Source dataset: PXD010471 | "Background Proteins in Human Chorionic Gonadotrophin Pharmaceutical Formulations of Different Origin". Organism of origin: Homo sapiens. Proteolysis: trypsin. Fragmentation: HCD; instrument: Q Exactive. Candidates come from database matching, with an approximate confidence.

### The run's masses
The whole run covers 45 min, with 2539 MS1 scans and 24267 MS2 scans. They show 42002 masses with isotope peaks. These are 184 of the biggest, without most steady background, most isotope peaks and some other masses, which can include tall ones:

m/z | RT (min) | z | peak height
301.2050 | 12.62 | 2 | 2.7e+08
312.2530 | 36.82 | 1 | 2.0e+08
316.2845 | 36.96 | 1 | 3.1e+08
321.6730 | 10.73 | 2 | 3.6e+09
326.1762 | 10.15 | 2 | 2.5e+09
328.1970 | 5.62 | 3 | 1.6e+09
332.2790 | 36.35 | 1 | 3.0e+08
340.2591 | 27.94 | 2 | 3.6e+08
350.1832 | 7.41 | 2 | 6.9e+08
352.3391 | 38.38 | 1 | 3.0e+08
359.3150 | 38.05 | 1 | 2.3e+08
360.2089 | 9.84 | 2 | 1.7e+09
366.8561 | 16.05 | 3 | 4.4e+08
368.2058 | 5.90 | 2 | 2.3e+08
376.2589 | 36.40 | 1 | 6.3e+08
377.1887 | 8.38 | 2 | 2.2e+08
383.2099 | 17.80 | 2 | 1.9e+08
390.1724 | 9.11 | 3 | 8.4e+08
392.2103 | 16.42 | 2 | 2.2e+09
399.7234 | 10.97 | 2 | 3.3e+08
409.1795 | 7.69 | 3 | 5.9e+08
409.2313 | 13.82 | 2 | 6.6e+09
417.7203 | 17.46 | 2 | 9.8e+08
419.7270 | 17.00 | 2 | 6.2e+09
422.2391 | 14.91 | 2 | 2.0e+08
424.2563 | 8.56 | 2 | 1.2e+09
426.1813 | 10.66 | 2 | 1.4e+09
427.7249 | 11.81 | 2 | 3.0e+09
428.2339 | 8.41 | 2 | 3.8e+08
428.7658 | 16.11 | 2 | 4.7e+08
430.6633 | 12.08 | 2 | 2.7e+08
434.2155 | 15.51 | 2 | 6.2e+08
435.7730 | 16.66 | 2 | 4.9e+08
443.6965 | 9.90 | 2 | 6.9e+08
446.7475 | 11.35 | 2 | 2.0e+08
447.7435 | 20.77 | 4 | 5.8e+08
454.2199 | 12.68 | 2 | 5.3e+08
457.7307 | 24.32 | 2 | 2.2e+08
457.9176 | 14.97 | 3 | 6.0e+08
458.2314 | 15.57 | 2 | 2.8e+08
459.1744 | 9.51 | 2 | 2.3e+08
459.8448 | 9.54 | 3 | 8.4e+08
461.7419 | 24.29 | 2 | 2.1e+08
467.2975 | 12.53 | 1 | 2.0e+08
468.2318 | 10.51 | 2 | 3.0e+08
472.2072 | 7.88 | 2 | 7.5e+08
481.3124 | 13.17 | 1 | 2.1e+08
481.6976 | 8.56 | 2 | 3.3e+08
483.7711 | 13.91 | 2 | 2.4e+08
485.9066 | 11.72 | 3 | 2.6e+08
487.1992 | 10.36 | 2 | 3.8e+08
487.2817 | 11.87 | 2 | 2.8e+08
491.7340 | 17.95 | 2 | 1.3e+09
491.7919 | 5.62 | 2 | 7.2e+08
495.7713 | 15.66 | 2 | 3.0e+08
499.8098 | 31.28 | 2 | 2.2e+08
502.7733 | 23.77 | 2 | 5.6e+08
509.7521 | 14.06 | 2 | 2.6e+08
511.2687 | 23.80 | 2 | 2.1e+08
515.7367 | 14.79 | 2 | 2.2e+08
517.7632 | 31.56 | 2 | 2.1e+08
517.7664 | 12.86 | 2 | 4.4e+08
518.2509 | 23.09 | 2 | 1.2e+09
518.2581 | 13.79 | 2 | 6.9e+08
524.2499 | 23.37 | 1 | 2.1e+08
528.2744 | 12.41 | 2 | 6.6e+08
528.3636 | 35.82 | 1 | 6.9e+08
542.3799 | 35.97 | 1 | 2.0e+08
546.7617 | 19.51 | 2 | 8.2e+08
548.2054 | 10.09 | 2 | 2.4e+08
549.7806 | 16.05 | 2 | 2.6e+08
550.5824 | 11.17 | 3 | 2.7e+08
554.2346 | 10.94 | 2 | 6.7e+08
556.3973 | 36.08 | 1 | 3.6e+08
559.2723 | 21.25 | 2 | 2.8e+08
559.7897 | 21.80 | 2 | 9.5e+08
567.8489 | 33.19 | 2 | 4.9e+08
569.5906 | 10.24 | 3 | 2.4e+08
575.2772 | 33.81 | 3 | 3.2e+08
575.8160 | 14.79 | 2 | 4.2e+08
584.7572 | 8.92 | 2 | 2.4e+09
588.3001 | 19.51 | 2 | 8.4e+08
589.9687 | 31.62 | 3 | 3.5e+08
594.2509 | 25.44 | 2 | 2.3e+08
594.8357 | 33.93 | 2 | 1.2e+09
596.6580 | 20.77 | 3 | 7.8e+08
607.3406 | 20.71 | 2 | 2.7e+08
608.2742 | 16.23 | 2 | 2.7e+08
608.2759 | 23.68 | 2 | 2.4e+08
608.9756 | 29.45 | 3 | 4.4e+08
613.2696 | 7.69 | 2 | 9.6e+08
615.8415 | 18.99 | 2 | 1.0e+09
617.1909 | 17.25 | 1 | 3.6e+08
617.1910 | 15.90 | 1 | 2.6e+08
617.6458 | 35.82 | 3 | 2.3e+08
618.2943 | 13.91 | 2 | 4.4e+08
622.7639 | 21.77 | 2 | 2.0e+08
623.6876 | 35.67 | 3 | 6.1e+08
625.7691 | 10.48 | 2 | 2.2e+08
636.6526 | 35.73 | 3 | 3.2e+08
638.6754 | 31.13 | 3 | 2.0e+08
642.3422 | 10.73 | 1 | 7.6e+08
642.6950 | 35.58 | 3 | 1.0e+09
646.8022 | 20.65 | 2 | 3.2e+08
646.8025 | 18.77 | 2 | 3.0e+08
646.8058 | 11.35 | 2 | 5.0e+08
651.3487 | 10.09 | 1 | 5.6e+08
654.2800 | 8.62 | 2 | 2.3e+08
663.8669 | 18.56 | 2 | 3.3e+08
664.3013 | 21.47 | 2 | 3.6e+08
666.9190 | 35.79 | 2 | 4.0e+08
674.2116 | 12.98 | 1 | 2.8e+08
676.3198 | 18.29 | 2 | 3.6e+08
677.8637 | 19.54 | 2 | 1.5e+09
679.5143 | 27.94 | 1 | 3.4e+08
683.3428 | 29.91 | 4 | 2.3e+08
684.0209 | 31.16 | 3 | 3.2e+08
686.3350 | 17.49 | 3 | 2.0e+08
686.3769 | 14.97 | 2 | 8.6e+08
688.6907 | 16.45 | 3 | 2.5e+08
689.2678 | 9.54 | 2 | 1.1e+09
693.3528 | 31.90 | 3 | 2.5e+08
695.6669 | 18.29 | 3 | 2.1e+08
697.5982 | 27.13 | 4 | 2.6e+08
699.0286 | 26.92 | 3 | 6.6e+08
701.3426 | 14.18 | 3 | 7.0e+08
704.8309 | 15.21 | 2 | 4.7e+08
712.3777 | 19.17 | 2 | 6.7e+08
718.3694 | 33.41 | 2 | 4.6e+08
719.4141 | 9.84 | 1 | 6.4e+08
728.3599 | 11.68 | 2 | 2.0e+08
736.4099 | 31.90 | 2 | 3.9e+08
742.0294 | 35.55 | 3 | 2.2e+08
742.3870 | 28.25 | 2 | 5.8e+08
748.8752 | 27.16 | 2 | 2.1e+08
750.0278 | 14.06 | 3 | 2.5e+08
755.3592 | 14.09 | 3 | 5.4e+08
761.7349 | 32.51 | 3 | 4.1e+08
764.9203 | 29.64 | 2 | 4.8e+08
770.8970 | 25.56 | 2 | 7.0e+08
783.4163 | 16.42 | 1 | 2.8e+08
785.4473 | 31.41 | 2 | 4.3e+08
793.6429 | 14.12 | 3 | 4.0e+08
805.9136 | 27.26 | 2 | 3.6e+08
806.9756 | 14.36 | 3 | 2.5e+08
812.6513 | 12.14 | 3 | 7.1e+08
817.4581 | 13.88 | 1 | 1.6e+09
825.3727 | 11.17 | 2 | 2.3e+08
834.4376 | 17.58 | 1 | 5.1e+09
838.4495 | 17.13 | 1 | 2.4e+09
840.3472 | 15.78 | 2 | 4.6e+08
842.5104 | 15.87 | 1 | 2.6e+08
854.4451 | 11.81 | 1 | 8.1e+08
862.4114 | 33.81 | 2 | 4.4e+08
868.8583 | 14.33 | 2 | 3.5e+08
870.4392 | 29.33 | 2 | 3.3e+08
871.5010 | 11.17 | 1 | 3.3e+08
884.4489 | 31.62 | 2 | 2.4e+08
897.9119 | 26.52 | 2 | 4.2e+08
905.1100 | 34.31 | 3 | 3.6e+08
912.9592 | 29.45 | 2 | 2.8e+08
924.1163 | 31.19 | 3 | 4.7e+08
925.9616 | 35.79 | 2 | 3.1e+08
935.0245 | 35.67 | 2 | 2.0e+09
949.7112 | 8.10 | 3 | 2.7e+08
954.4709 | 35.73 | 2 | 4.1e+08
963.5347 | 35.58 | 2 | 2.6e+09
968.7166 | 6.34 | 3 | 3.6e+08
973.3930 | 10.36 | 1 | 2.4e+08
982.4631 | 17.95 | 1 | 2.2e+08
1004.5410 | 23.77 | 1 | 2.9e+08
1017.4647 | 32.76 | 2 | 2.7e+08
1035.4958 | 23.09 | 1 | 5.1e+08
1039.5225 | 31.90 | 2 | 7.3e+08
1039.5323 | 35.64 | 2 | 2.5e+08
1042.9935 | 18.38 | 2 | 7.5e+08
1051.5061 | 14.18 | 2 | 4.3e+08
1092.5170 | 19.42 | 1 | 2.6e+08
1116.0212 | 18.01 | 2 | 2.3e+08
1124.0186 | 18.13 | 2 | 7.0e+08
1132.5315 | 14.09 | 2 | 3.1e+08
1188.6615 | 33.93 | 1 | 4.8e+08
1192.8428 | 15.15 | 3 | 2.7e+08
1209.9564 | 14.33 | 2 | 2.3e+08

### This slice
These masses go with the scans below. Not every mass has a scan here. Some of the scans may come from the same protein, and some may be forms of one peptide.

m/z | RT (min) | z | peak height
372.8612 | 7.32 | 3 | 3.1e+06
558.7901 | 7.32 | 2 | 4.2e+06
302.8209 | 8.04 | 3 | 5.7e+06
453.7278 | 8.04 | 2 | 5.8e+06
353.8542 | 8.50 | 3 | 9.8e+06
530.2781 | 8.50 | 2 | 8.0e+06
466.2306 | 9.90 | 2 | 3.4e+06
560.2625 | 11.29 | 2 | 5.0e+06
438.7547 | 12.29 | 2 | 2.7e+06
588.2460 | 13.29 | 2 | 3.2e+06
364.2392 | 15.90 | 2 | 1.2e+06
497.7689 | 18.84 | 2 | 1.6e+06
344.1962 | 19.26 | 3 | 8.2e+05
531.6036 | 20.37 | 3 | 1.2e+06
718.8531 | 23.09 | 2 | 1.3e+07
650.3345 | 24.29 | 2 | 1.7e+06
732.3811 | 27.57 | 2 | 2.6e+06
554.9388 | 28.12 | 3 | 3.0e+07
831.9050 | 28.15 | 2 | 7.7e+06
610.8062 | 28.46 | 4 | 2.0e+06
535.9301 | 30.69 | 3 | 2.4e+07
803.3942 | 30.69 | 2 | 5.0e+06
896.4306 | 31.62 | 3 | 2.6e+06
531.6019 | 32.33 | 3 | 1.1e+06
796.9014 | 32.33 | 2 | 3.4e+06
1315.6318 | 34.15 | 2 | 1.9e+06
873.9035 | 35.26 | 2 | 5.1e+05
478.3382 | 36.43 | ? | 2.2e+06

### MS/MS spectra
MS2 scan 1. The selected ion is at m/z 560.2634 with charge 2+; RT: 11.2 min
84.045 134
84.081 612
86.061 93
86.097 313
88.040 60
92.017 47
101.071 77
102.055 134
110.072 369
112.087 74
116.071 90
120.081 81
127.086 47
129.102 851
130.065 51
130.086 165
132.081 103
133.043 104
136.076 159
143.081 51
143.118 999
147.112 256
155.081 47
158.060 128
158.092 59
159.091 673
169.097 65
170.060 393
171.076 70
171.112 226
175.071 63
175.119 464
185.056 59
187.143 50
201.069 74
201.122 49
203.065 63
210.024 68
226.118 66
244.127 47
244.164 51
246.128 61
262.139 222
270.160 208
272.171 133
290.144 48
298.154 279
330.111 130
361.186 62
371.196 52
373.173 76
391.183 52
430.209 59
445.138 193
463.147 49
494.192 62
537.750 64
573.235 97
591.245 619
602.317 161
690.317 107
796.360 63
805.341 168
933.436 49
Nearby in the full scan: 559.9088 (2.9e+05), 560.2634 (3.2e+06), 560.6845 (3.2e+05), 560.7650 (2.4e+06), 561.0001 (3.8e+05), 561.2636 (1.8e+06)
Peaks accounted for: 147.112 [y1+ +K] | 262.139 [y2+ +D] | 391.183 [y3+ +E] | 494.192 [y4+ +C] | 591.245 [y5+ +P] | 690.317 [y6+ +V] | 805.341 [y7+ +D] | 933.436 [y8+ +K] | 430.209 [b3+ +WKD] | 129.102 [y1-H2O+] | 130.086 [y1-NH3+] | 244.127 [y2-H2O+] | 373.173 [y3-H2O+] | 573.235 [y5-H2O+] | 298.154 [b2-NH3+] | 330.111 [int(PCE)] | 445.138 [int(PCED)] | 84.045 [E-H2O immonium] | 84.081 [K-NH3 immonium] | 88.040 [D immonium] | 102.055 [E immonium] | 159.091 [W immonium]
Interpretation: WKDVPCEDK
Confidence: 99%
From: Lithostathine-1-alpha (REG1A, P05451)

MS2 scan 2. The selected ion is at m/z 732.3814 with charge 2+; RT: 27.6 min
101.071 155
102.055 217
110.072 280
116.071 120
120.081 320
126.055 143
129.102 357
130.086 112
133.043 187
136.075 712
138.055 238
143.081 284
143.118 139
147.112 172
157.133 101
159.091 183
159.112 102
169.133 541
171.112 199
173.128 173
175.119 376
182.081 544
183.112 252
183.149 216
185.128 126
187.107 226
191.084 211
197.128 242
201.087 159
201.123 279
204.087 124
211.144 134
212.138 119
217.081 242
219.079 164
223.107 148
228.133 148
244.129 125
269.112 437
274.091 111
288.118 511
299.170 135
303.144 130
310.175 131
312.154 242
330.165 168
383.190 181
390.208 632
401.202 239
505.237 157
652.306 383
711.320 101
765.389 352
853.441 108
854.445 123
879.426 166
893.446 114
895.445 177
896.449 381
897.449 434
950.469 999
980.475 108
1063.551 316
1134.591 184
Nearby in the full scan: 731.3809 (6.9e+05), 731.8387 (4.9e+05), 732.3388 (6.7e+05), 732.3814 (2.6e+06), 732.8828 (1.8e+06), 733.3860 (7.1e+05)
Peaks accounted for: 175.119 [y1+ +R] | 390.208 [y3+ +SQ] | 505.237 [y4+ +D] | 652.306 [y5+ +F] | 765.389 [y6+ +I] | 893.446 [y7+ +Q] | 950.469 [y8+ +G] | 1063.551 [y9+ +L] | 1134.591 [y10+ +A] | 201.123 [b2+ +LS] | 330.165 [b3+ +E] | 401.202 [b4+ +A] | 183.112 [b2-H2O+] | 312.154 [b3-H2O+] | 383.190 [b4-H2O+] | 173.128 [a2+] | 288.118 [int(SEA)] | 299.170 [int(LGQ)] | 101.071 [Q immonium] | 102.055 [E immonium] | 120.081 [F immonium]
Interpretation: LSEALGQIFDSQR
Confidence: 99%
From: Galectin-3-binding protein (LGALS3BP, Q08380)

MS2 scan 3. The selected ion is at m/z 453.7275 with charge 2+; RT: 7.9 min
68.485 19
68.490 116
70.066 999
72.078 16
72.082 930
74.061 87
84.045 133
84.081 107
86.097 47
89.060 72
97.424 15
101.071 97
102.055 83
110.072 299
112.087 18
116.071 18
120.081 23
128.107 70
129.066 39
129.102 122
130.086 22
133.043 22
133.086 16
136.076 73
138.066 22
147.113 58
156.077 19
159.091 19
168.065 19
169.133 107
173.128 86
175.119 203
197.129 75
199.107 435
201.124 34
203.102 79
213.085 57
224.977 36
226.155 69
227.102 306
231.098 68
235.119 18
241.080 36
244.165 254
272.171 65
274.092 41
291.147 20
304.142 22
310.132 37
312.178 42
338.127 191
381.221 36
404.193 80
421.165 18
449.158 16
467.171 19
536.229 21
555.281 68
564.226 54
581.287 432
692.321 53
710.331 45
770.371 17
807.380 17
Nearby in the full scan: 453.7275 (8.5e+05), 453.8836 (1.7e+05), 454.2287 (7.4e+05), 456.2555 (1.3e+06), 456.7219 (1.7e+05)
Peaks accounted for: 147.113 [y1+ +K] | 244.165 [y2+ +P] | 381.221 [y3+ +H] | 581.287 [y5+ +PC] | 291.147 [y5++] | 710.331 [y6+ +E] | 807.380 [y7+ +P] | 404.193 [y7++] | 197.129 [b2+ +VP] | 129.102 [y1-H2O+] | 130.086 [y1-NH3+] | 226.155 [y2-H2O+] | 692.321 [y6-H2O+] | 169.133 [a2+] | 199.107 [int(PE-CO)] | 227.102 [int(PE)] | 235.119 [int(HP)] | 338.127 [int(PCH)] | 467.171 [int(EPCH)] | 564.226 [int(PEPCH)] | 70.066 [P immonium] | 72.082 [V immonium] | 84.045 [E-H2O immonium] | 84.081 [K-NH3 immonium] | 102.055 [E immonium] | 110.072 [H immonium]
Interpretation: VPEPCHPK
Confidence: 99%
From: Cornifin-B (SPRR1B, P22528) (or a close relative)

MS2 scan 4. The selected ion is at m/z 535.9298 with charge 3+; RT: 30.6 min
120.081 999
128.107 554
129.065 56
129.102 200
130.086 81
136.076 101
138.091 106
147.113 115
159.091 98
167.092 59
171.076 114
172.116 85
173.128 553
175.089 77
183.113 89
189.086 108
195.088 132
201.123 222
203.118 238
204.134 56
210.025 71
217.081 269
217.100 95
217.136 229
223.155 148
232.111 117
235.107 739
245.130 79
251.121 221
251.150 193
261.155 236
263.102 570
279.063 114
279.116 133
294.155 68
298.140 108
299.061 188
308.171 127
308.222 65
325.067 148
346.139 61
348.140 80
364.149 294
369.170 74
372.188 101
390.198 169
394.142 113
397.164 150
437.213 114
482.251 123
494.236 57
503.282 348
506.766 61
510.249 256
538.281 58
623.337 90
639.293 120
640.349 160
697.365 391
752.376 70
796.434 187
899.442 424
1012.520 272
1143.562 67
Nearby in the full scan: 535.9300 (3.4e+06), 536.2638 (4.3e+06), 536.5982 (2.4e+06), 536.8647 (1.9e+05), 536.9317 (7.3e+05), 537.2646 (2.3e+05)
Peaks accounted for: 147.113 [y1+ +K] | 204.134 [y2+ +G] | 261.155 [y3+ +G] | 390.198 [y4+ +E] | 503.282 [y5+ +L] | 697.365 [y7+ +GH] | 796.434 [y8+ +V] | 899.442 [y9+ +C] | 1012.520 [y10+ +L] | 506.766 [y10++] | 1143.562 [y11+ +M] | 201.123 [b2+ +VT] | 129.102 [y1-H2O+] | 130.086 [y1-NH3+] | 372.188 [y4-H2O+] | 183.113 [b2-H2O+] | 298.140 [b3-H2O+] | 173.128 [a2+] | 294.155 [int(VGH)] | 308.171 [int(GHL)] | 346.139 [int(TDF-H2O)] | 348.140 [int(MLC)] | 364.149 [int(TDF)] | 394.142 [int(DFM)] | 397.164 [int(CVGH)] | 437.213 [int(GHLE)] | 120.081 [F immonium]
Interpretation: VTDFMLCVGHLEGGK
Confidence: 99%
From: Kallikrein-1 (KLK1, P06870)

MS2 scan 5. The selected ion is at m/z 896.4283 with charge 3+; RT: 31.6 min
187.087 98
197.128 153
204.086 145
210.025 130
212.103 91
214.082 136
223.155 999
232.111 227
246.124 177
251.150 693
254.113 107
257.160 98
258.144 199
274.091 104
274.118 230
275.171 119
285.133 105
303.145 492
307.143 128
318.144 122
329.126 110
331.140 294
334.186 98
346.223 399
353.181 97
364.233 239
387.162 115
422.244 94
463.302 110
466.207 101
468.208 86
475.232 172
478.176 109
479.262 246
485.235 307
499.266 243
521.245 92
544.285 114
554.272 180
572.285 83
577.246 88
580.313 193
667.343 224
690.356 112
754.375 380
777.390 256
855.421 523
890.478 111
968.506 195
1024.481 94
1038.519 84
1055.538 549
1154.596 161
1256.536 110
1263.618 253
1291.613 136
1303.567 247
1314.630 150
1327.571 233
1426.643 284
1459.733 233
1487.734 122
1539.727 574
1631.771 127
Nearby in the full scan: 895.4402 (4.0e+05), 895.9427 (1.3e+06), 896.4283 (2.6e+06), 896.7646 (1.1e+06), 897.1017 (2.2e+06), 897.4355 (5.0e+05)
Peaks accounted for: 275.171 [y2+ +QK] | 422.244 [y3+ +F] | 479.262 [y4+ +G] | 580.313 [y5+ +T] | 667.343 [y6+ +S] | 754.375 [y7+ +S] | 855.421 [y8+ +T] | 968.506 [y9+ +L] | 1055.538 [y10+ +S] | 1154.596 [y11+ +V] | 1314.630 [y12+ +C[+57.0215]] | 1631.771 [y15+ +PGY] | 274.118 [b2+ +SW] | 331.140 [b3+ +G] | 572.285 [b6+ +IGA] | 257.160 [y2-H2O+] | 258.144 [y2-NH3+] | 1291.613 [y25-H2O++] | 554.272 [b6-H2O+] | 246.124 [a2+] | 303.145 [a3+] | 544.285 [a6+] | 318.144 [int(PGY)] | 478.176 [int(PGYC[+57.0215])] | 485.235 [int(PSSVN)] | 577.246 [int(PGYC[+57.0215]V)]
Interpretation: SWGIGAPSSVNPGYC[+57.0215]VSLTSSTGFQK
Confidence: 99%
From: Lithostathine-1-alpha (REG1A, P05451)

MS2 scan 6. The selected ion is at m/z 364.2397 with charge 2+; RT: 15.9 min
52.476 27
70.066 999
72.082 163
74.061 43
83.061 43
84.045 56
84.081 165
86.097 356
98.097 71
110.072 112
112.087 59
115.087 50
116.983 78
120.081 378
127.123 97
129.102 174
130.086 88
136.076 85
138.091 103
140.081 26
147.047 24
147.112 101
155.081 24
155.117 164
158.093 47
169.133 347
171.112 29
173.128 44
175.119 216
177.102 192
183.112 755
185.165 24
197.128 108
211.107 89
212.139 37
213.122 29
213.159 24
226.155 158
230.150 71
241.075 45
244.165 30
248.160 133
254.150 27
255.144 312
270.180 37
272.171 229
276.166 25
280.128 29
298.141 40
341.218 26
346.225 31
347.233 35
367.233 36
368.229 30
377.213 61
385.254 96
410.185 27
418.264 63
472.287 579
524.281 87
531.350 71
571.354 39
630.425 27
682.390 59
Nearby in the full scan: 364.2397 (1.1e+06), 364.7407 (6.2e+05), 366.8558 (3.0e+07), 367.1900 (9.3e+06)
Peaks accounted for: 147.112 [y1+ +K] | 248.160 [y2+ +T] | 418.264 [y4+ +GL] | 531.350 [y5+ +L] | 197.128 [b2+ +PV] | 367.233 [b4+ +LG] | 129.102 [y1-H2O+] | 130.086 [y1-NH3+] | 230.150 [y2-H2O+] | 169.133 [a2+] | 270.180 [int(VLG)] | 70.066 [P immonium] | 72.082 [V immonium] | 74.061 [T immonium] | 84.081 [K-NH3 immonium] | 86.097 [L/I immonium]
Interpretation: PVLGLTK
Confidence: 85%
Not ruled out: none of these, probability 15%
From: Galectin-3-binding protein (LGALS3BP, Q08380)

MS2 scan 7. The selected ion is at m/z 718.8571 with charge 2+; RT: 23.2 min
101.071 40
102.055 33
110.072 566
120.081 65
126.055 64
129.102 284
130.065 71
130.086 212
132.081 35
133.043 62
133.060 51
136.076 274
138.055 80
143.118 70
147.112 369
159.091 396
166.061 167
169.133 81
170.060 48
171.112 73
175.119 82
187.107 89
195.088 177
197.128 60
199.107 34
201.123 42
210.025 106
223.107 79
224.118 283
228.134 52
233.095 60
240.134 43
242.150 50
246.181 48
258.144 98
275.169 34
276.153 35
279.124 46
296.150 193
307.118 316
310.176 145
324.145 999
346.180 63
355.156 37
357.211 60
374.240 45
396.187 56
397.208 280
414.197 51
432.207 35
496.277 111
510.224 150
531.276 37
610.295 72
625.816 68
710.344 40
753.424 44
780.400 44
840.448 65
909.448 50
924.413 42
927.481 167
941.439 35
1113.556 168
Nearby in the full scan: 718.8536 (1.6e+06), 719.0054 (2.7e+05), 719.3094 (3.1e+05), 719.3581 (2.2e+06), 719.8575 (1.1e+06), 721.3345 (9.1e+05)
Peaks accounted for: 147.112 [y1+ +K] | 310.176 [y2+ +Y] | 397.208 [y3+ +S] | 496.277 [y4+ +V] | 840.448 [y8+] | 927.481 [y9+ +S] | 1113.556 [y10+ +W] | 625.816 [y11++ +H] | 324.145 [b2+ +WH] | 510.224 [b3+ +W] | 129.102 [y1-H2O+] | 130.086 [y1-NH3+] | 296.150 [a2+] | 710.344 [precursor-NH3++] | 187.107 [int(VS)] | 201.123 [int(SL)] | 240.134 [int(GSL-H2O)] | 258.144 [int(GSL)] | 357.211 [int(GSLV)] | 110.072 [H immonium] | 136.076 [Y immonium] | 159.091 [W immonium]
Interpretation: WHWSSGSLVSYK
Confidence: 99%
From: Lithostathine-1-alpha (REG1A, P05451) (or a close relative)

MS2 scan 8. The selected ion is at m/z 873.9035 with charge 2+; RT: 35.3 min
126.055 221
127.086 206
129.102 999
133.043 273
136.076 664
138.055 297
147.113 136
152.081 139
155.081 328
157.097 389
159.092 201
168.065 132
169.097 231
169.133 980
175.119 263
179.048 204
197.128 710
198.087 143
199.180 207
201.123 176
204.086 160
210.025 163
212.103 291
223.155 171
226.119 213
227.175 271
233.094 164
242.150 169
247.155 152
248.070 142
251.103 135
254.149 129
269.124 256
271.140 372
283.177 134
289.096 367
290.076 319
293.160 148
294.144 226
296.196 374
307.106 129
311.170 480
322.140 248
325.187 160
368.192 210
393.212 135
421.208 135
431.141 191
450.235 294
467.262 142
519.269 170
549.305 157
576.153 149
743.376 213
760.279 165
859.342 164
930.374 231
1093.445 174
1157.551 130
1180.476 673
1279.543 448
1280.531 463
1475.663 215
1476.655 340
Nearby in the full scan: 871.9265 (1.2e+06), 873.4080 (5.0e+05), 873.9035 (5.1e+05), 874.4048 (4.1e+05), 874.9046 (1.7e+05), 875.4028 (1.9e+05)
Peaks accounted for: nothing assigned
Interpretation: not identified

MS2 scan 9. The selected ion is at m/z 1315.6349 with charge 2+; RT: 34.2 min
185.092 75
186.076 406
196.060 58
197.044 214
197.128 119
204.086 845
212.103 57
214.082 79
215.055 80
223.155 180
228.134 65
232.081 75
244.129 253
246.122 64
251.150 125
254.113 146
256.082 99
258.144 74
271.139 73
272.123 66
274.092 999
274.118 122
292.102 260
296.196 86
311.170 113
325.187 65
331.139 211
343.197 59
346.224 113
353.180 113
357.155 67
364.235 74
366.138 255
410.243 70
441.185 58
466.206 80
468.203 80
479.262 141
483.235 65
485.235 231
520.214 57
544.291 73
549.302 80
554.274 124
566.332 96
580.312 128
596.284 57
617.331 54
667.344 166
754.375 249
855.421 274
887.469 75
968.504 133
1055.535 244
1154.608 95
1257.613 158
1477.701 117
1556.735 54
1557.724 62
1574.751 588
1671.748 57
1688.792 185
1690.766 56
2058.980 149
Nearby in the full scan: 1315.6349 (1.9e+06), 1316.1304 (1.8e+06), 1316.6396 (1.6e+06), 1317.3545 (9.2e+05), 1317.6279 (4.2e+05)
Against scan 5, the neutral mass is about 57.01 Da lighter. Recurring here: that scan's y4+, y5+, y6+, y7+, y8+, y9+, y10+ and y11+. Moved by the same mass: scan 5's y12+ to 1257.613, y15+ to 1574.751.
Peaks accounted for: 479.262 [y4+] | 580.312 [y5+ +T] | 667.344 [y6+ +S] | 754.375 [y7+ +S] | 855.421 [y8+ +T] | 968.504 [y9+ +L] | 1055.535 [y10+ +S] | 1154.608 [y11+ +V] | 1257.613 [y12+ +C] | 1477.701 [y14+ +GY] | 1574.751 [y15+ +P] | 1688.792 [y16+ +N] | 2058.980 [y20+] | 274.118 [b2+ +SW] | 331.139 [b3+ +G] | 258.144 [y2-NH3+] | 1556.735 [y15-H2O+] | 483.235 [b5-H2O+] | 554.274 [b6-H2O+] | 1557.724 [b16-H2O+] | 246.122 [a2+] | 228.134 [int(GIG)] | 254.113 [int(PSS-H2O)] | 272.123 [int(PSS)] | 311.170 [int(VNP)] | 485.235 [int(PSSVN)]
Interpretation: SWGIGAPSSVNPGYCVSLTSSTGFQK
Confidence: 99%
From: Lithostathine-1-alpha (REG1A, P05451)

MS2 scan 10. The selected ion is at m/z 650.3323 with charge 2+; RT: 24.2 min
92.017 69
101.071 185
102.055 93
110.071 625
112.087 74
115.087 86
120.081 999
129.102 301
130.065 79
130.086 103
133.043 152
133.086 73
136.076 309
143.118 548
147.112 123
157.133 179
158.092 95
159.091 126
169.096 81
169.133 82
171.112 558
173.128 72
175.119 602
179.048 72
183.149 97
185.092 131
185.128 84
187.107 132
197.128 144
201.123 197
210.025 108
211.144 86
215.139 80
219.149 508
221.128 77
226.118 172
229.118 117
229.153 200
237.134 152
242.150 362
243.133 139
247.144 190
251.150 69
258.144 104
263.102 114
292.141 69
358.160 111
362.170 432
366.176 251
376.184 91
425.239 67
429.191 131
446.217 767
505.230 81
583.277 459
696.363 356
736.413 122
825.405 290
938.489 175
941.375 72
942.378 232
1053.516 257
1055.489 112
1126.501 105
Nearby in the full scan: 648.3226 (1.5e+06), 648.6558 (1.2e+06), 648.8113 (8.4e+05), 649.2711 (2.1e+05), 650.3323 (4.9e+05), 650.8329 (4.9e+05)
Peaks accounted for: 175.119 [y1+ +R] | 446.217 [y4+ +PAC] | 583.277 [y5+ +H] | 292.141 [y5++] | 696.363 [y6+ +L] | 825.405 [y7+ +E] | 938.489 [y8+ +L] | 1053.516 [y9+ +D] | 247.144 [b2+ +VF] | 362.170 [b3+ +D] | 158.092 [y1-NH3+] | 429.191 [y4-NH3+] | 219.149 [a2+] | 169.096 [int(PA)] | 201.123 [int(DL-CO)] | 215.139 [int(LE-CO)] | 229.118 [int(DL)] | 243.133 [int(LE)] | 251.150 [int(LH)] | 263.102 [int(FD)] | 358.160 [int(DLE)] | 376.184 [int(FDL)] | 505.230 [int(FDLE)] | 102.055 [E immonium] | 110.071 [H immonium] | 112.087 [R-NH3 immonium] | 120.081 [F immonium]
Interpretation: VFDLELHPACR
Confidence: 99%
From: Procollagen C-endopeptidase enhancer 1 (PCOLCE, Q15113)

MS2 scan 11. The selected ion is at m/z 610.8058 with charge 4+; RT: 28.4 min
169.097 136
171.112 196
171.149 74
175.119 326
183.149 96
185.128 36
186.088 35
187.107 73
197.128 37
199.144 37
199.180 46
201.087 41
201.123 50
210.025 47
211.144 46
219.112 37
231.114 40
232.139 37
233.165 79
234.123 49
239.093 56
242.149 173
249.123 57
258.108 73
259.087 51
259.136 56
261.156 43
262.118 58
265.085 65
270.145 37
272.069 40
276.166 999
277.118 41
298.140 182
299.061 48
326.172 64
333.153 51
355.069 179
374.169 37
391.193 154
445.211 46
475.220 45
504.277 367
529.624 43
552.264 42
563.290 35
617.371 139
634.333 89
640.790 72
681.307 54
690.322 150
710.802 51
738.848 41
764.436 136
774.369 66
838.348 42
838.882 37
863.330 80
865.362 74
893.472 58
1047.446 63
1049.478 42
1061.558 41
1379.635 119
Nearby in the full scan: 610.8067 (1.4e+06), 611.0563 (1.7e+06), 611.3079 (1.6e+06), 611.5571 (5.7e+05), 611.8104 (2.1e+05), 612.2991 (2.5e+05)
Peaks accounted for: 175.119 [y1+ +R] | 276.166 [y2+ +T] | 391.193 [y3+ +D] | 504.277 [y4+ +I] | 764.436 [y6+ +FI] | 893.472 [y7+ +E] | 1061.558 [y9+ +PA] | 187.107 [b2+ +VS] | 552.264 [b11++] | 1379.635 [b13+ +FE] | 690.322 [b13++] | 738.848 [b14++ +P] | 774.369 [b15++ +A] | 838.882 [b16++ +E] | 259.136 [y2-NH3+] | 374.169 [y3-NH3+] | 169.097 [b2-H2O+] | 681.307 [b13-H2O++] | 171.112 [int(GL)] | 186.088 [int(GQ)] | 201.087 [int(AE)] | 231.114 [int(TF-H2O)] | 249.123 [int(TF)] | 277.118 [int(FE)] | 298.140 [int(EPA)] | 445.211 [int(FEPA)] | 475.220 [int(TFEP)]
Interpretation: VSGQGLHEGHTFEPAEFIIDTR
Confidence: 99%
From: Filamin-A (FLNA, P21333)

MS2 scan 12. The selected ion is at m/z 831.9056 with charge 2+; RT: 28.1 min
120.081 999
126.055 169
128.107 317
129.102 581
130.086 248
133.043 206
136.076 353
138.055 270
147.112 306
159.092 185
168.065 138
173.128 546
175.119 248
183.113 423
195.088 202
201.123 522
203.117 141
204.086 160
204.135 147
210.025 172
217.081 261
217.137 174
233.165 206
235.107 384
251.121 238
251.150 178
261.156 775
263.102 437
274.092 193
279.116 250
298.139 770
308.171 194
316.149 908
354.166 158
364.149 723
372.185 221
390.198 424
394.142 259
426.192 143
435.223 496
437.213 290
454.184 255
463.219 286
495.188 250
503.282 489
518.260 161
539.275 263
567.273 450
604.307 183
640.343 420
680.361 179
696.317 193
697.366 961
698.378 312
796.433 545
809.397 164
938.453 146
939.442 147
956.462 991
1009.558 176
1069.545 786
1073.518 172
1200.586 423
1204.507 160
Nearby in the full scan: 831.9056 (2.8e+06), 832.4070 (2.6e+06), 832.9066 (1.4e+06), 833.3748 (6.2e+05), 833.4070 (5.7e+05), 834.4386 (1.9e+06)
Relative to scan 4, the neutral mass is about 57.03 Da heavier. Recurring here: scan 4's b2+, y1+, y2+, y3+, y4+, y5+, y7+ and y8+. Moved by the same mass: scan 4's y9+ to 956.462, y10+ to 1069.545, y11+ to 1200.586.
Peaks accounted for: 147.112 [y1+ +K] | 204.135 [y2+ +G] | 261.156 [y3+ +G] | 390.198 [y4+ +E] | 503.282 [y5+ +L] | 640.343 [y6+ +H] | 697.366 [y7+ +G] | 796.433 [y8+ +V] | 956.462 [y9+ +C[+57.0215]] | 1069.545 [y10+ +L] | 1200.586 [y11+ +M] | 201.123 [b2+ +VT] | 316.149 [b3+ +D] | 463.219 [b4+ +F] | 129.102 [y1-H2O+] | 130.086 [y1-NH3+] | 372.185 [y4-H2O+] | 938.453 [y9-H2O+] | 939.442 [y9-NH3+] | 183.113 [b2-H2O+] | 298.139 [b3-H2O+] | 173.128 [a2+] | 435.223 [a4+] | 195.088 [int(GH)] | 217.081 [int(TD)] | 235.107 [int(DF-CO)] | 251.121 [int(FM-CO)] | 251.150 [int(HL)] | 263.102 [int(DF)] | 279.116 [int(FM)] | 308.171 [int(GHL)] | 364.149 [int(TDF)] | 394.142 [int(DFM)] | 437.213 [int(GHLE)] | 454.184 [int(C[+57.0215]VGH)] | 495.188 [int(TDFM)] | 120.081 [F immonium] | 133.043 [C(cam) immonium]
Interpretation: VTDFMLC[+57.0215]VGHLEGGK
Confidence: 99%
From: Kallikrein-1 (KLK1, P06870)

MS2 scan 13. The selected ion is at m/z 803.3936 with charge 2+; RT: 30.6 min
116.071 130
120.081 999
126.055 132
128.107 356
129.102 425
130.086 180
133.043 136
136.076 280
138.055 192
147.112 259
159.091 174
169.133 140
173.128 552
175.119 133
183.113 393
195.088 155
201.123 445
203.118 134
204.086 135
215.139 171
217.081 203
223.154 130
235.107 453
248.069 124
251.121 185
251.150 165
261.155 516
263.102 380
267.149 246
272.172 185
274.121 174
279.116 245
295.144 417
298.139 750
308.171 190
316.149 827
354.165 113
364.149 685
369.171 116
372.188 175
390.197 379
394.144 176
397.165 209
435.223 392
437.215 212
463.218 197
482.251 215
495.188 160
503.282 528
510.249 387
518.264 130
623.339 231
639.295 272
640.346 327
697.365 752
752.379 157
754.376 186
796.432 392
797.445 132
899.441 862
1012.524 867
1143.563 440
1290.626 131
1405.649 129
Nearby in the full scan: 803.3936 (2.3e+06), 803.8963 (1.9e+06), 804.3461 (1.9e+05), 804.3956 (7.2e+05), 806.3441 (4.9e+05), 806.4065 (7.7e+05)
Same neutral mass as scan 4, at another charge and at about the same time. Shared peaks include that scan's y3+, y4+, y5+, y7+, y8+, y9+, y10+ and y11+.
Peaks accounted for: 147.112 [y1+ +K] | 261.155 [y3+ +GG] | 390.197 [y4+ +E] | 503.282 [y5+ +L] | 640.346 [y6+ +H] | 697.365 [y7+ +G] | 796.432 [y8+ +V] | 899.441 [y9+ +C] | 1012.524 [y10+ +L] | 1143.563 [y11+ +M] | 1290.626 [y12+ +F] | 1405.649 [y13+ +D] | 201.123 [b2+ +VT] | 316.149 [b3+ +D] | 463.218 [b4+ +F] | 129.102 [y1-H2O+] | 130.086 [y1-NH3+] | 372.188 [y4-H2O+] | 183.113 [b2-H2O+] | 298.139 [b3-H2O+] | 173.128 [a2+] | 435.223 [a4+] | 195.088 [int(GH)] | 217.081 [int(TD)] | 223.154 [int(HL-CO)] | 235.107 [int(DF-CO)] | 251.121 [int(FM-CO)] | 251.150 [int(HL)] | 263.102 [int(DF)] | 279.116 [int(FM)] | 308.171 [int(GHL)] | 364.149 [int(TDF)] | 394.144 [int(DFM)] | 397.165 [int(CVGH)] | 437.215 [int(GHLE)] | 495.188 [int(TDFM)] | 120.081 [F immonium]
Interpretation: VTDFMLCVGHLEGGK
Confidence: 99%
From: Kallikrein-1 (KLK1, P06870)

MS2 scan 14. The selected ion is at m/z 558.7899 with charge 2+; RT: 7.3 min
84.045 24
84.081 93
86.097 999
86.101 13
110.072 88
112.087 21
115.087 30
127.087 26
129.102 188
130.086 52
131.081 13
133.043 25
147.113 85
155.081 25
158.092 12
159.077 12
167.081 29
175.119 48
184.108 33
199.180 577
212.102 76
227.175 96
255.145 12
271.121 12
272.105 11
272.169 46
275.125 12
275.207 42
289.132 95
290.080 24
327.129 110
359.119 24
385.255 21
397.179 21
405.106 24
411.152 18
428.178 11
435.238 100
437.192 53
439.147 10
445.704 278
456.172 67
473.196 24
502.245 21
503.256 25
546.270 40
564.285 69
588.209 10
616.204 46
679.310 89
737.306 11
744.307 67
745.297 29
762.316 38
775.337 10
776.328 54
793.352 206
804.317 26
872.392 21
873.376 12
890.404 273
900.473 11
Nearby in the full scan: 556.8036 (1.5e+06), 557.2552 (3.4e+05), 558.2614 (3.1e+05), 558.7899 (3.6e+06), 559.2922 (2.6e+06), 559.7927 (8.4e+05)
Peaks accounted for: 147.113 [y1+ +K] | 275.207 [y2+ +K] | 435.238 [y3+ +C[+57.0215]] | 564.285 [y4+ +E] | 679.310 [y5+ +D] | 793.352 [y6+ +N] | 397.179 [y6++] | 890.404 [y7+ +P] | 445.704 [y7++] | 502.245 [y8++ +L] | 227.175 [b2+ +IL] | 129.102 [y1-H2O+] | 130.086 [y1-NH3+] | 546.270 [y4-H2O+] | 775.337 [y6-H2O+] | 776.328 [y6-NH3+] | 872.392 [y7-H2O+] | 873.376 [y7-NH3+] | 437.192 [y7-NH3++] | 199.180 [a2+] | 184.108 [int(PN-CO)] | 212.102 [int(PN)] | 289.132 [int(C[+57.0215]K)] | 290.080 [int(EC[+57.0215])] | 327.129 [int(PND)] | 359.119 [int(NDE)] | 405.106 [int(DEC[+57.0215])] | 456.172 [int(PNDE)] | 616.204 [int(PNDEC[+57.0215])] | 84.045 [E-H2O immonium] | 84.081 [K-NH3 immonium] | 86.097 [L/I immonium] | 133.043 [C(cam) immonium]
Interpretation: ILPNDEC[+57.0215]KK
Confidence: 99%
From: Kallikrein-1 (KLK1, P06870)

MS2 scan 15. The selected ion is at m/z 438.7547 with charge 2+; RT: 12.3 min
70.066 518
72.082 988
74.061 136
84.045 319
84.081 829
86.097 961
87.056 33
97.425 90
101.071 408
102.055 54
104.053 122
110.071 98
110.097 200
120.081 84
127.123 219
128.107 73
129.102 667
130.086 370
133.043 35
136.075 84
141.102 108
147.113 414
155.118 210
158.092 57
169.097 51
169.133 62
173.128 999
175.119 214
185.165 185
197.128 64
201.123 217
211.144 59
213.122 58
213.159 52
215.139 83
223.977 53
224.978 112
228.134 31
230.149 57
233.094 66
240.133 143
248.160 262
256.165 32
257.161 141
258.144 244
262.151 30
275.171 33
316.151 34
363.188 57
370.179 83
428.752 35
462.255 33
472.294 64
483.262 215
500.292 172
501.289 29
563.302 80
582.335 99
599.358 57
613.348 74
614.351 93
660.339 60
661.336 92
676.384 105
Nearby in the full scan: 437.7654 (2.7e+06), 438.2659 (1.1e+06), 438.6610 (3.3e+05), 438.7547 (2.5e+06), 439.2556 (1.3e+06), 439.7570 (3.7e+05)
Peaks accounted for: 147.113 [y1+ +K] | 248.160 [y2+ +T] | 363.188 [y3+ +D] | 462.255 [y4+ +V] | 563.302 [y5+ +T] | 676.384 [y6+ +I] | 201.123 [b2+ +TV] | 129.102 [y1-H2O+] | 130.086 [y1-NH3+] | 230.149 [y2-H2O+] | 74.061 [a1+] | 173.128 [a2+] | 316.151 [int(TVD)] | 72.082 [V immonium] | 84.081 [K-NH3 immonium] | 86.097 [L/I immonium]
Interpretation: TVITVDTK
Confidence: 99%
From: Filamin-A (FLNA, P21333)

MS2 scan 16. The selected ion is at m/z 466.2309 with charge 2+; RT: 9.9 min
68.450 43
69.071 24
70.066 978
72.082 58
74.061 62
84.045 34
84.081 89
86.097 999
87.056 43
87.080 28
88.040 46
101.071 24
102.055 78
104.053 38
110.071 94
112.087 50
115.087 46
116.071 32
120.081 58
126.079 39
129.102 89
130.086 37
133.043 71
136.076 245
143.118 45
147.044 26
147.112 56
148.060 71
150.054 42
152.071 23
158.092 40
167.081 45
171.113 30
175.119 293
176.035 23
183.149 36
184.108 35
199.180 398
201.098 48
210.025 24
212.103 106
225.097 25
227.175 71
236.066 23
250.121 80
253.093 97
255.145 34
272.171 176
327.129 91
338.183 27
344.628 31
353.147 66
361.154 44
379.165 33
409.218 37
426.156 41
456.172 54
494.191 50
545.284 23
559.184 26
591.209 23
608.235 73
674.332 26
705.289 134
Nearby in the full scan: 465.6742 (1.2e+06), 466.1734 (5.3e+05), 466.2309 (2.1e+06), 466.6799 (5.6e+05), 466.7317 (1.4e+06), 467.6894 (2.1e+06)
Relative to scan 14, this peptide measures about 185.12 Da lighter. Recurring here: that scan's b2+ and y1+. Shifted by that mass: scan 14's y3+ to 250.121 (y2+ here), y4+ to 379.165 (y3+ here), y5+ to 494.191 (y4+ here), y6+ to 608.235 (y5+ here), y7+ to 705.289 (y6+ here).
Peaks accounted for: 147.112 [y1+ +K] | 250.121 [y2+ +C] | 379.165 [y3+ +E] | 494.191 [y4+ +D] | 608.235 [y5+ +N] | 705.289 [y6+ +P] | 353.147 [y6++] | 227.175 [b2+ +IL] | 129.102 [y1-H2O+] | 130.086 [y1-NH3+] | 361.154 [y3-H2O+] | 591.209 [y5-NH3+] | 199.180 [a2+] | 184.108 [int(PN-CO)] | 212.103 [int(PN)] | 327.129 [int(PND)] | 456.172 [int(PNDE)] | 559.184 [int(PNDEC)] | 70.066 [P immonium] | 84.045 [E-H2O immonium] | 84.081 [K-NH3 immonium] | 86.097 [L/I immonium] | 87.056 [N immonium] | 88.040 [D immonium] | 102.055 [E immonium]
Interpretation: ILPNDECK
Confidence: 95%
From: Kallikrein-1 (KLK1, P06870)

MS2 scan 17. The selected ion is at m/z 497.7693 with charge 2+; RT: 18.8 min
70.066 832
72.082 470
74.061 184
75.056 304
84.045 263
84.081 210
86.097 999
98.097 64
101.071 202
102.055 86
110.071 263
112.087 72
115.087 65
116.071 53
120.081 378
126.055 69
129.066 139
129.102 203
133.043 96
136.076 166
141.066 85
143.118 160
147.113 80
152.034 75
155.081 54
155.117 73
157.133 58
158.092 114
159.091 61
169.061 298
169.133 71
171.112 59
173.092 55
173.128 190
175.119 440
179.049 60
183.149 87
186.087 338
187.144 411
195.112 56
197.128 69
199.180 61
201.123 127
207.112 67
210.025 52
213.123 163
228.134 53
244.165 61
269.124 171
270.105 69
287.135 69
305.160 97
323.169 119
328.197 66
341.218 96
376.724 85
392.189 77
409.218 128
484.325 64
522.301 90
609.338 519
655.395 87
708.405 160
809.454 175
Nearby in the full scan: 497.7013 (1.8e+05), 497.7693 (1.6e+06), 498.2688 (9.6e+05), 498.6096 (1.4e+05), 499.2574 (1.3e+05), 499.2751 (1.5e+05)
Peaks accounted for: 175.119 [y1+ +R] | 409.218 [y3+ +SF] | 522.301 [y4+ +L] | 609.338 [y5+ +S] | 708.405 [y6+ +V] | 809.454 [y7+ +T] | 186.087 [b2+ +GQ] | 287.135 [b3+ +T] | 305.160 [y2-NH3+] | 392.189 [y3-NH3+] | 169.061 [b2-NH3+] | 269.124 [b3-H2O+] | 270.105 [b3-NH3+] | 158.092 [a2+] | 173.128 [int(TV-CO)] | 201.123 [int(TV)] | 72.082 [V immonium] | 74.061 [T immonium] | 84.045 [Q-NH3 immonium] | 86.097 [L/I immonium] | 101.071 [Q immonium] | 112.087 [R-NH3 immonium] | 120.081 [F immonium]
Interpretation: GQTVSLSFR
Confidence: 99%
From: Procollagen C-endopeptidase enhancer 1 (PCOLCE, Q15113)

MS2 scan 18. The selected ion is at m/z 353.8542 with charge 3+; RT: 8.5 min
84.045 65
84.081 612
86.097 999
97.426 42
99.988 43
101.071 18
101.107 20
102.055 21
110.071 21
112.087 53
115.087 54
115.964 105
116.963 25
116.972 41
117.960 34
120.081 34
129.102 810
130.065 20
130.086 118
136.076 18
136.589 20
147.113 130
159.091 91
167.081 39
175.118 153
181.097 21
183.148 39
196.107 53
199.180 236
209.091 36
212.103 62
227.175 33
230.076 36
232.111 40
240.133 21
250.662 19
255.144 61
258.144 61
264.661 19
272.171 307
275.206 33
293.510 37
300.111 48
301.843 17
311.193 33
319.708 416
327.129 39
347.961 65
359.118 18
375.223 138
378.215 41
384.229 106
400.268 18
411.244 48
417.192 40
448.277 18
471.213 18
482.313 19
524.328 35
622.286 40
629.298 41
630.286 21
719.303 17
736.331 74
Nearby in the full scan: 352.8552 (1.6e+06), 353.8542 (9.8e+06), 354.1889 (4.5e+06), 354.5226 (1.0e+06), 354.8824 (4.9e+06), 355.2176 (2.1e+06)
Compared with scan 14, the neutral mass is about 57.02 Da lighter. The peaks in common include scan 14's b2+, y1+ and y2+. Shifted by that mass, divided by the ion's charge: scan 14's y3+ to 378.215, y5+ to 622.286, y6+ to 736.331, y7++ to 417.192.
Peaks accounted for: 147.113 [y1+ +K] | 275.206 [y2+ +K] | 378.215 [y3+ +C] | 622.286 [y5+ +DE] | 736.331 [y6+ +N] | 417.192 [y7++ +P] | 227.175 [b2+ +IL] | 129.102 [y1-H2O+] | 130.086 [y1-NH3+] | 181.097 [y3-NH3++] | 719.303 [y6-NH3+] | 199.180 [a2+] | 327.129 [int(PND)] | 359.118 [int(NDE)] | 84.045 [E-H2O immonium] | 84.081 [K-NH3 immonium] | 86.097 [L/I immonium] | 101.107 [K immonium] | 102.055 [E immonium]
Interpretation: ILPNDECKK
Confidence: 90%
From: Kallikrein-1 (KLK1, P06870)

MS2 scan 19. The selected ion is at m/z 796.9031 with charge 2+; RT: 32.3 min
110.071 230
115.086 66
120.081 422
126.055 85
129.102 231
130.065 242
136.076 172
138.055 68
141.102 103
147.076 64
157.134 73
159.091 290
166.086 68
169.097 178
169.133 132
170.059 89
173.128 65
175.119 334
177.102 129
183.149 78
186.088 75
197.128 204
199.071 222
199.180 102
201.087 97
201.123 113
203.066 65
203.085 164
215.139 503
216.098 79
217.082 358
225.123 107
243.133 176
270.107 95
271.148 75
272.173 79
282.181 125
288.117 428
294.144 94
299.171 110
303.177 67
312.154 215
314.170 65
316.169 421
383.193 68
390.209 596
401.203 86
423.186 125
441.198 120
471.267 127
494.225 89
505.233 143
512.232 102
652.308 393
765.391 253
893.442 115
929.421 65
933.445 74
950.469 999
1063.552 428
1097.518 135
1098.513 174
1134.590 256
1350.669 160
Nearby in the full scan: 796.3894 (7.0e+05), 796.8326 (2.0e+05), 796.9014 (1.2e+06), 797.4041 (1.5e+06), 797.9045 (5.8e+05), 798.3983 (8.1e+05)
Compared with scan 2, the neutral mass is about 129.04 Da heavier. The peaks in common include that scan's y3+, y4+, y5+, y6+, y7+, y8+, y9+ and y10+.
Peaks accounted for: 175.119 [y1+ +R] | 303.177 [y2+ +Q] | 390.209 [y3+ +S] | 505.233 [y4+ +D] | 652.308 [y5+ +F] | 765.391 [y6+ +I] | 893.442 [y7+ +Q] | 950.469 [y8+ +G] | 1063.552 [y9+ +L] | 1134.590 [y10+ +A] | 1350.669 [y12+ +SE] | 243.133 [b2+ +EL] | 933.445 [y8-NH3+] | 225.123 [b2-H2O+] | 312.154 [b3-H2O+] | 441.198 [b4-H2O+] | 512.232 [b5-H2O+] | 215.139 [a2+] | 173.128 [int(LS-CO)] | 186.088 [int(GQ)] | 199.071 [int(SE-H2O)] | 201.087 [int(EA)] | 201.123 [int(LS)] | 203.066 [int(DS)] | 216.098 [int(SQ)] | 217.082 [int(SE)] | 270.107 [int(SEA-H2O)] | 288.117 [int(SEA)] | 299.171 [int(LGQ)] | 314.170 [int(EAL)] | 401.203 [int(LSEA)] | 120.081 [F immonium]
Interpretation: ELSEALGQIFDSQR
Confidence: 99%
From: Galectin-3-binding protein (LGALS3BP, Q08380)

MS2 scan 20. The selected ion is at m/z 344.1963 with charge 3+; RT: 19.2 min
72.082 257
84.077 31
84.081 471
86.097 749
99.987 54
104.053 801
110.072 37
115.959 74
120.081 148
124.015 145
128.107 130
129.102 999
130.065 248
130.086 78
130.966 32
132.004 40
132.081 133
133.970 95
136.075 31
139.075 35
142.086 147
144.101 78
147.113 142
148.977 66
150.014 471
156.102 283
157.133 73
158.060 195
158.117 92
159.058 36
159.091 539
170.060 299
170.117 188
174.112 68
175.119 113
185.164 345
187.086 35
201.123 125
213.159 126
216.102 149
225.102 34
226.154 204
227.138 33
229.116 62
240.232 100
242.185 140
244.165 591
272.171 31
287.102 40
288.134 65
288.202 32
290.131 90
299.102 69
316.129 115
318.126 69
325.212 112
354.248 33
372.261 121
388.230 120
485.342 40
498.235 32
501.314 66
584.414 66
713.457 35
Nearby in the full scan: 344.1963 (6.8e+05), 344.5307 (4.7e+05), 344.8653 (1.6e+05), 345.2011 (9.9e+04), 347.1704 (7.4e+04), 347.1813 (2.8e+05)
Peaks accounted for: 147.113 [y1+ +K] | 244.165 [y2+ +P] | 372.261 [y3+ +K] | 485.342 [y4+ +L] | 584.414 [y5+ +V] | 713.457 [y6+ +E] | 318.126 [b2+ +MW] | 129.102 [y1-H2O+] | 130.086 [y1-NH3+] | 226.154 [y2-H2O+] | 227.138 [y2-NH3+] | 354.248 [y3-H2O+] | 290.131 [a2+] | 72.082 [V immonium] | 84.081 [K-NH3 immonium] | 86.097 [L/I immonium] | 104.053 [M immonium] | 159.091 [W immonium]
Interpretation: MWEVLKPK
Confidence: 95%
From: Di-N-acetylchitobiase (CTBS, Q01459)

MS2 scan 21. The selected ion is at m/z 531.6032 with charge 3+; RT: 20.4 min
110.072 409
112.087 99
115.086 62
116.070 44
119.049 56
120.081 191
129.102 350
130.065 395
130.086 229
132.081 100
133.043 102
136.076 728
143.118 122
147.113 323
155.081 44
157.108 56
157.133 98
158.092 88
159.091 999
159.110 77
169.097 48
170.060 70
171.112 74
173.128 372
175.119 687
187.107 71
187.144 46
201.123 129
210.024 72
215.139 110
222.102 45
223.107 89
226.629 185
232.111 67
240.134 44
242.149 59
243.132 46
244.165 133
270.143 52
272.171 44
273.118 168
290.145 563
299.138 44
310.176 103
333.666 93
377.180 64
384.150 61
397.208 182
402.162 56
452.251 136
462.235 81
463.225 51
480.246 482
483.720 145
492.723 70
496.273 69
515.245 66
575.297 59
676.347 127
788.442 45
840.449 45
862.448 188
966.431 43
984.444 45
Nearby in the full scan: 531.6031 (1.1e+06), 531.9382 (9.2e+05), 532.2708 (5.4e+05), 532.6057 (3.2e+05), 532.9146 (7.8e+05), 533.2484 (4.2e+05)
Compared with scan 7, this peptide measures about 156.09 Da heavier. The peaks in common include that scan's y1+, y2+, y3+, y4+ and y8+.
Peaks accounted for: 147.113 [y1+ +K] | 310.176 [y2+ +Y] | 397.208 [y3+ +S] | 496.273 [y4+ +V] | 840.449 [y8+] | 480.246 [b3+ +RWH] | 333.666 [b4++ +W] | 377.180 [b5++ +S] | 984.444 [b8+ +SGS] | 492.723 [b8++] | 129.102 [y1-H2O+] | 130.086 [y1-NH3+] | 462.235 [b3-H2O+] | 463.225 [b3-NH3+] | 232.111 [b3-NH3++] | 966.431 [b8-H2O+] | 483.720 [b8-H2O++] | 452.251 [a3+] | 169.097 [int(VS-H2O)] | 173.128 [int(SL-CO)] | 187.107 [int(VS)] | 201.123 [int(SL)] | 110.072 [H immonium] | 112.087 [R-NH3 immonium] | 136.076 [Y immonium] | 159.091 [W immonium]
Interpretation: RWHWSSGSLVSYK
Confidence: 99%
From: Lithostathine-1-alpha (REG1A, P05451) (or a close relative)

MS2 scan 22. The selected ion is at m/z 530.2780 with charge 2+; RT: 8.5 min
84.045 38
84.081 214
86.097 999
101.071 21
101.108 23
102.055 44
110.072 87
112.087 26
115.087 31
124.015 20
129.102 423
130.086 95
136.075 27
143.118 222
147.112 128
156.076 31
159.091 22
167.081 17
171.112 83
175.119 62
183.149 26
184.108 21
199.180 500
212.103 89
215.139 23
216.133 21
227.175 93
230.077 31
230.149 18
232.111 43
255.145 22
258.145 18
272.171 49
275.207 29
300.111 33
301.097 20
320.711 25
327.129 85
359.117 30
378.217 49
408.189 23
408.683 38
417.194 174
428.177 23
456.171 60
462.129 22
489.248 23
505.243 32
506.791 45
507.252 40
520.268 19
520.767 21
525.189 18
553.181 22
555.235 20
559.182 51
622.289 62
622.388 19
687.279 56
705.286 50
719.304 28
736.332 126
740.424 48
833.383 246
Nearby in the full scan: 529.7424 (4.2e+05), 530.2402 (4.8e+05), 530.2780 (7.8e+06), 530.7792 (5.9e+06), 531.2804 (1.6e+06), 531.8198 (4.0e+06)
The same neutral mass as scan 18, at another charge and at about the same time. Recurring here: that scan's b2+, y1+, y2+, y3+, y5+, y6+ and y7++.
Peaks accounted for: 147.112 [y1+ +K] | 275.207 [y2+ +K] | 378.217 [y3+ +C] | 507.252 [y4+ +E] | 622.289 [y5+ +D] | 736.332 [y6+ +N] | 833.383 [y7+ +P] | 417.194 [y7++] | 227.175 [b2+ +IL] | 129.102 [y1-H2O+] | 130.086 [y1-NH3+] | 489.248 [y4-H2O+] | 719.304 [y6-NH3+] | 408.189 [y7-H2O++] | 408.683 [y7-NH3++] | 199.180 [a2+] | 184.108 [int(PN-CO)] | 212.103 [int(PN)] | 230.077 [int(ND)] | 232.111 [int(CK)] | 327.129 [int(PND)] | 359.117 [int(NDE)] | 456.171 [int(PNDE)] | 462.129 [int(NDEC)] | 559.182 [int(PNDEC)] | 687.279 [int(PNDECK)] | 84.045 [E-H2O immonium] | 84.081 [K-NH3 immonium] | 86.097 [L/I immonium] | 101.108 [K immonium] | 102.055 [E immonium]
Interpretation: ILPNDECKK
Confidence: 99%
From: Kallikrein-1 (KLK1, P06870)

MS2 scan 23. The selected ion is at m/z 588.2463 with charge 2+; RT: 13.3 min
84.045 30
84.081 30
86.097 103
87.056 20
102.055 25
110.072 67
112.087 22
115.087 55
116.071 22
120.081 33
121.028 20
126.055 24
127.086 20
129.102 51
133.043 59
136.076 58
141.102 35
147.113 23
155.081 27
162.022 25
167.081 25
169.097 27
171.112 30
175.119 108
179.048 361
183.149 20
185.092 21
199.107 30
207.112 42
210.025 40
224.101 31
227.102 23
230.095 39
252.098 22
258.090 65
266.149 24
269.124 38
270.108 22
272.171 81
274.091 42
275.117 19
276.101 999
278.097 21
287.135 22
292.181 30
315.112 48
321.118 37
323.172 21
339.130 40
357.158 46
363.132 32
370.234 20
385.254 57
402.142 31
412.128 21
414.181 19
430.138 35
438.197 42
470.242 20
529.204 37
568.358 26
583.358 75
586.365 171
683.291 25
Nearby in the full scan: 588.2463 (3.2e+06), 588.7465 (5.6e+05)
Peaks accounted for: 179.048 [y1+ +C[+57.0215]] | 276.101 [y2+ +P] | 363.132 [y3+ +S] | 270.108 [b3+ +DGP] | 430.138 [b4+ +C[+57.0215]] | 529.204 [b5+ +V] | 258.090 [y2-H2O+] | 402.142 [y4-H2O+] | 252.098 [b3-H2O+] | 412.128 [b4-H2O+] | 127.086 [int(GP-CO)] | 155.081 [int(GP)] | 167.081 [int(SP-H2O)] | 185.092 [int(SP)] | 315.112 [int(GPC[+57.0215])] | 357.158 [int(PC[+57.0215]V)] | 414.181 [int(GPC[+57.0215]V)] | 470.242 [int(PC[+57.0215]VI)] | 86.097 [L/I immonium] | 87.056 [N immonium] | 133.043 [C(cam) immonium]
Interpretation: DGPC[+57.0215]VINGSPC[+57.0215]
Confidence: 99%
From: Protein delta homolog 1 (DLK1, P80370)

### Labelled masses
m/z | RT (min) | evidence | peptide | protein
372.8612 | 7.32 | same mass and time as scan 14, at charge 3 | ILPNDEC[+57.0215]KK | KLK1
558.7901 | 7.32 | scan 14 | ILPNDEC[+57.0215]KK | KLK1
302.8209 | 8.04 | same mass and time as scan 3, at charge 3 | VPEPCHPK | SPRR1B (or a close relative)
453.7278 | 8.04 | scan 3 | VPEPCHPK | SPRR1B (or a close relative)
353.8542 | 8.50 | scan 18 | ILPNDECKK | KLK1
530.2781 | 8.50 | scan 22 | ILPNDECKK | KLK1
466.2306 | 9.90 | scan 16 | ILPNDECK | KLK1
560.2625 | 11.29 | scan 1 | WKDVPCEDK | REG1A
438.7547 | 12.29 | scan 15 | TVITVDTK | FLNA
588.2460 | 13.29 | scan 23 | DGPC[+57.0215]VINGSPC[+57.0215] | DLK1
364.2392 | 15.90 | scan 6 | PVLGLTK | LGALS3BP
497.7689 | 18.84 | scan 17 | GQTVSLSFR | PCOLCE
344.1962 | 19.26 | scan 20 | MWEVLKPK | CTBS
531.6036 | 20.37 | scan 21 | RWHWSSGSLVSYK | REG1A (or a close relative)
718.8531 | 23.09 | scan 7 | WHWSSGSLVSYK | REG1A (or a close relative)
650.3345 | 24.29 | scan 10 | VFDLELHPACR | PCOLCE
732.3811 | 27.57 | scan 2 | LSEALGQIFDSQR | LGALS3BP
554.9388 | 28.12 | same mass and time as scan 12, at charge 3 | VTDFMLC[+57.0215]VGHLEGGK | KLK1
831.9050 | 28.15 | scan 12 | VTDFMLC[+57.0215]VGHLEGGK | KLK1
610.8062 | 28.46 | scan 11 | VSGQGLHEGHTFEPAEFIIDTR | FLNA
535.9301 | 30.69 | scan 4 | VTDFMLCVGHLEGGK | KLK1
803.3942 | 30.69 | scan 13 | VTDFMLCVGHLEGGK | KLK1
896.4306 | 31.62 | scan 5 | SWGIGAPSSVNPGYC[+57.0215]VSLTSSTGFQK | REG1A
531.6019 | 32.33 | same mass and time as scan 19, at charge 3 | ELSEALGQIFDSQR | LGALS3BP
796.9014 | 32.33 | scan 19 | ELSEALGQIFDSQR | LGALS3BP
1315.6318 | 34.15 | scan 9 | SWGIGAPSSVNPGYCVSLTSSTGFQK | REG1A
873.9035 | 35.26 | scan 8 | unknown | -
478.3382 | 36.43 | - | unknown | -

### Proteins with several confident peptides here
- Scans 1, 5, 7, 9 and 21: 4 peptides of Lithostathine-1-alpha (REG1A, P05451). These scans cover residues 110-157 of its 166 residues. 2 of the peptides could also come from a close relative.
- Scans 2, 6 and 19: 3 peptides of Galectin-3-binding protein (LGALS3BP, Q08380). These scans cover residues 138-151 and 502-508 of its 585 residues.
- Scans 4, 12, 13, 14, 16, 18 and 22: 3 peptides of Kallikrein-1 (KLK1, P06870). These scans cover residues 179-187 and 193-207 of its 262 residues.
- Scans 10 and 17: 2 peptides of Procollagen C-endopeptidase enhancer 1 (PCOLCE, Q15113). These scans cover residues 72-91 of its 449 residues.
- Scans 11 and 15: 2 peptides of Filamin-A (FLNA, P21333). These scans cover residues 1670-1677 and 2052-2073 of its 2647 residues.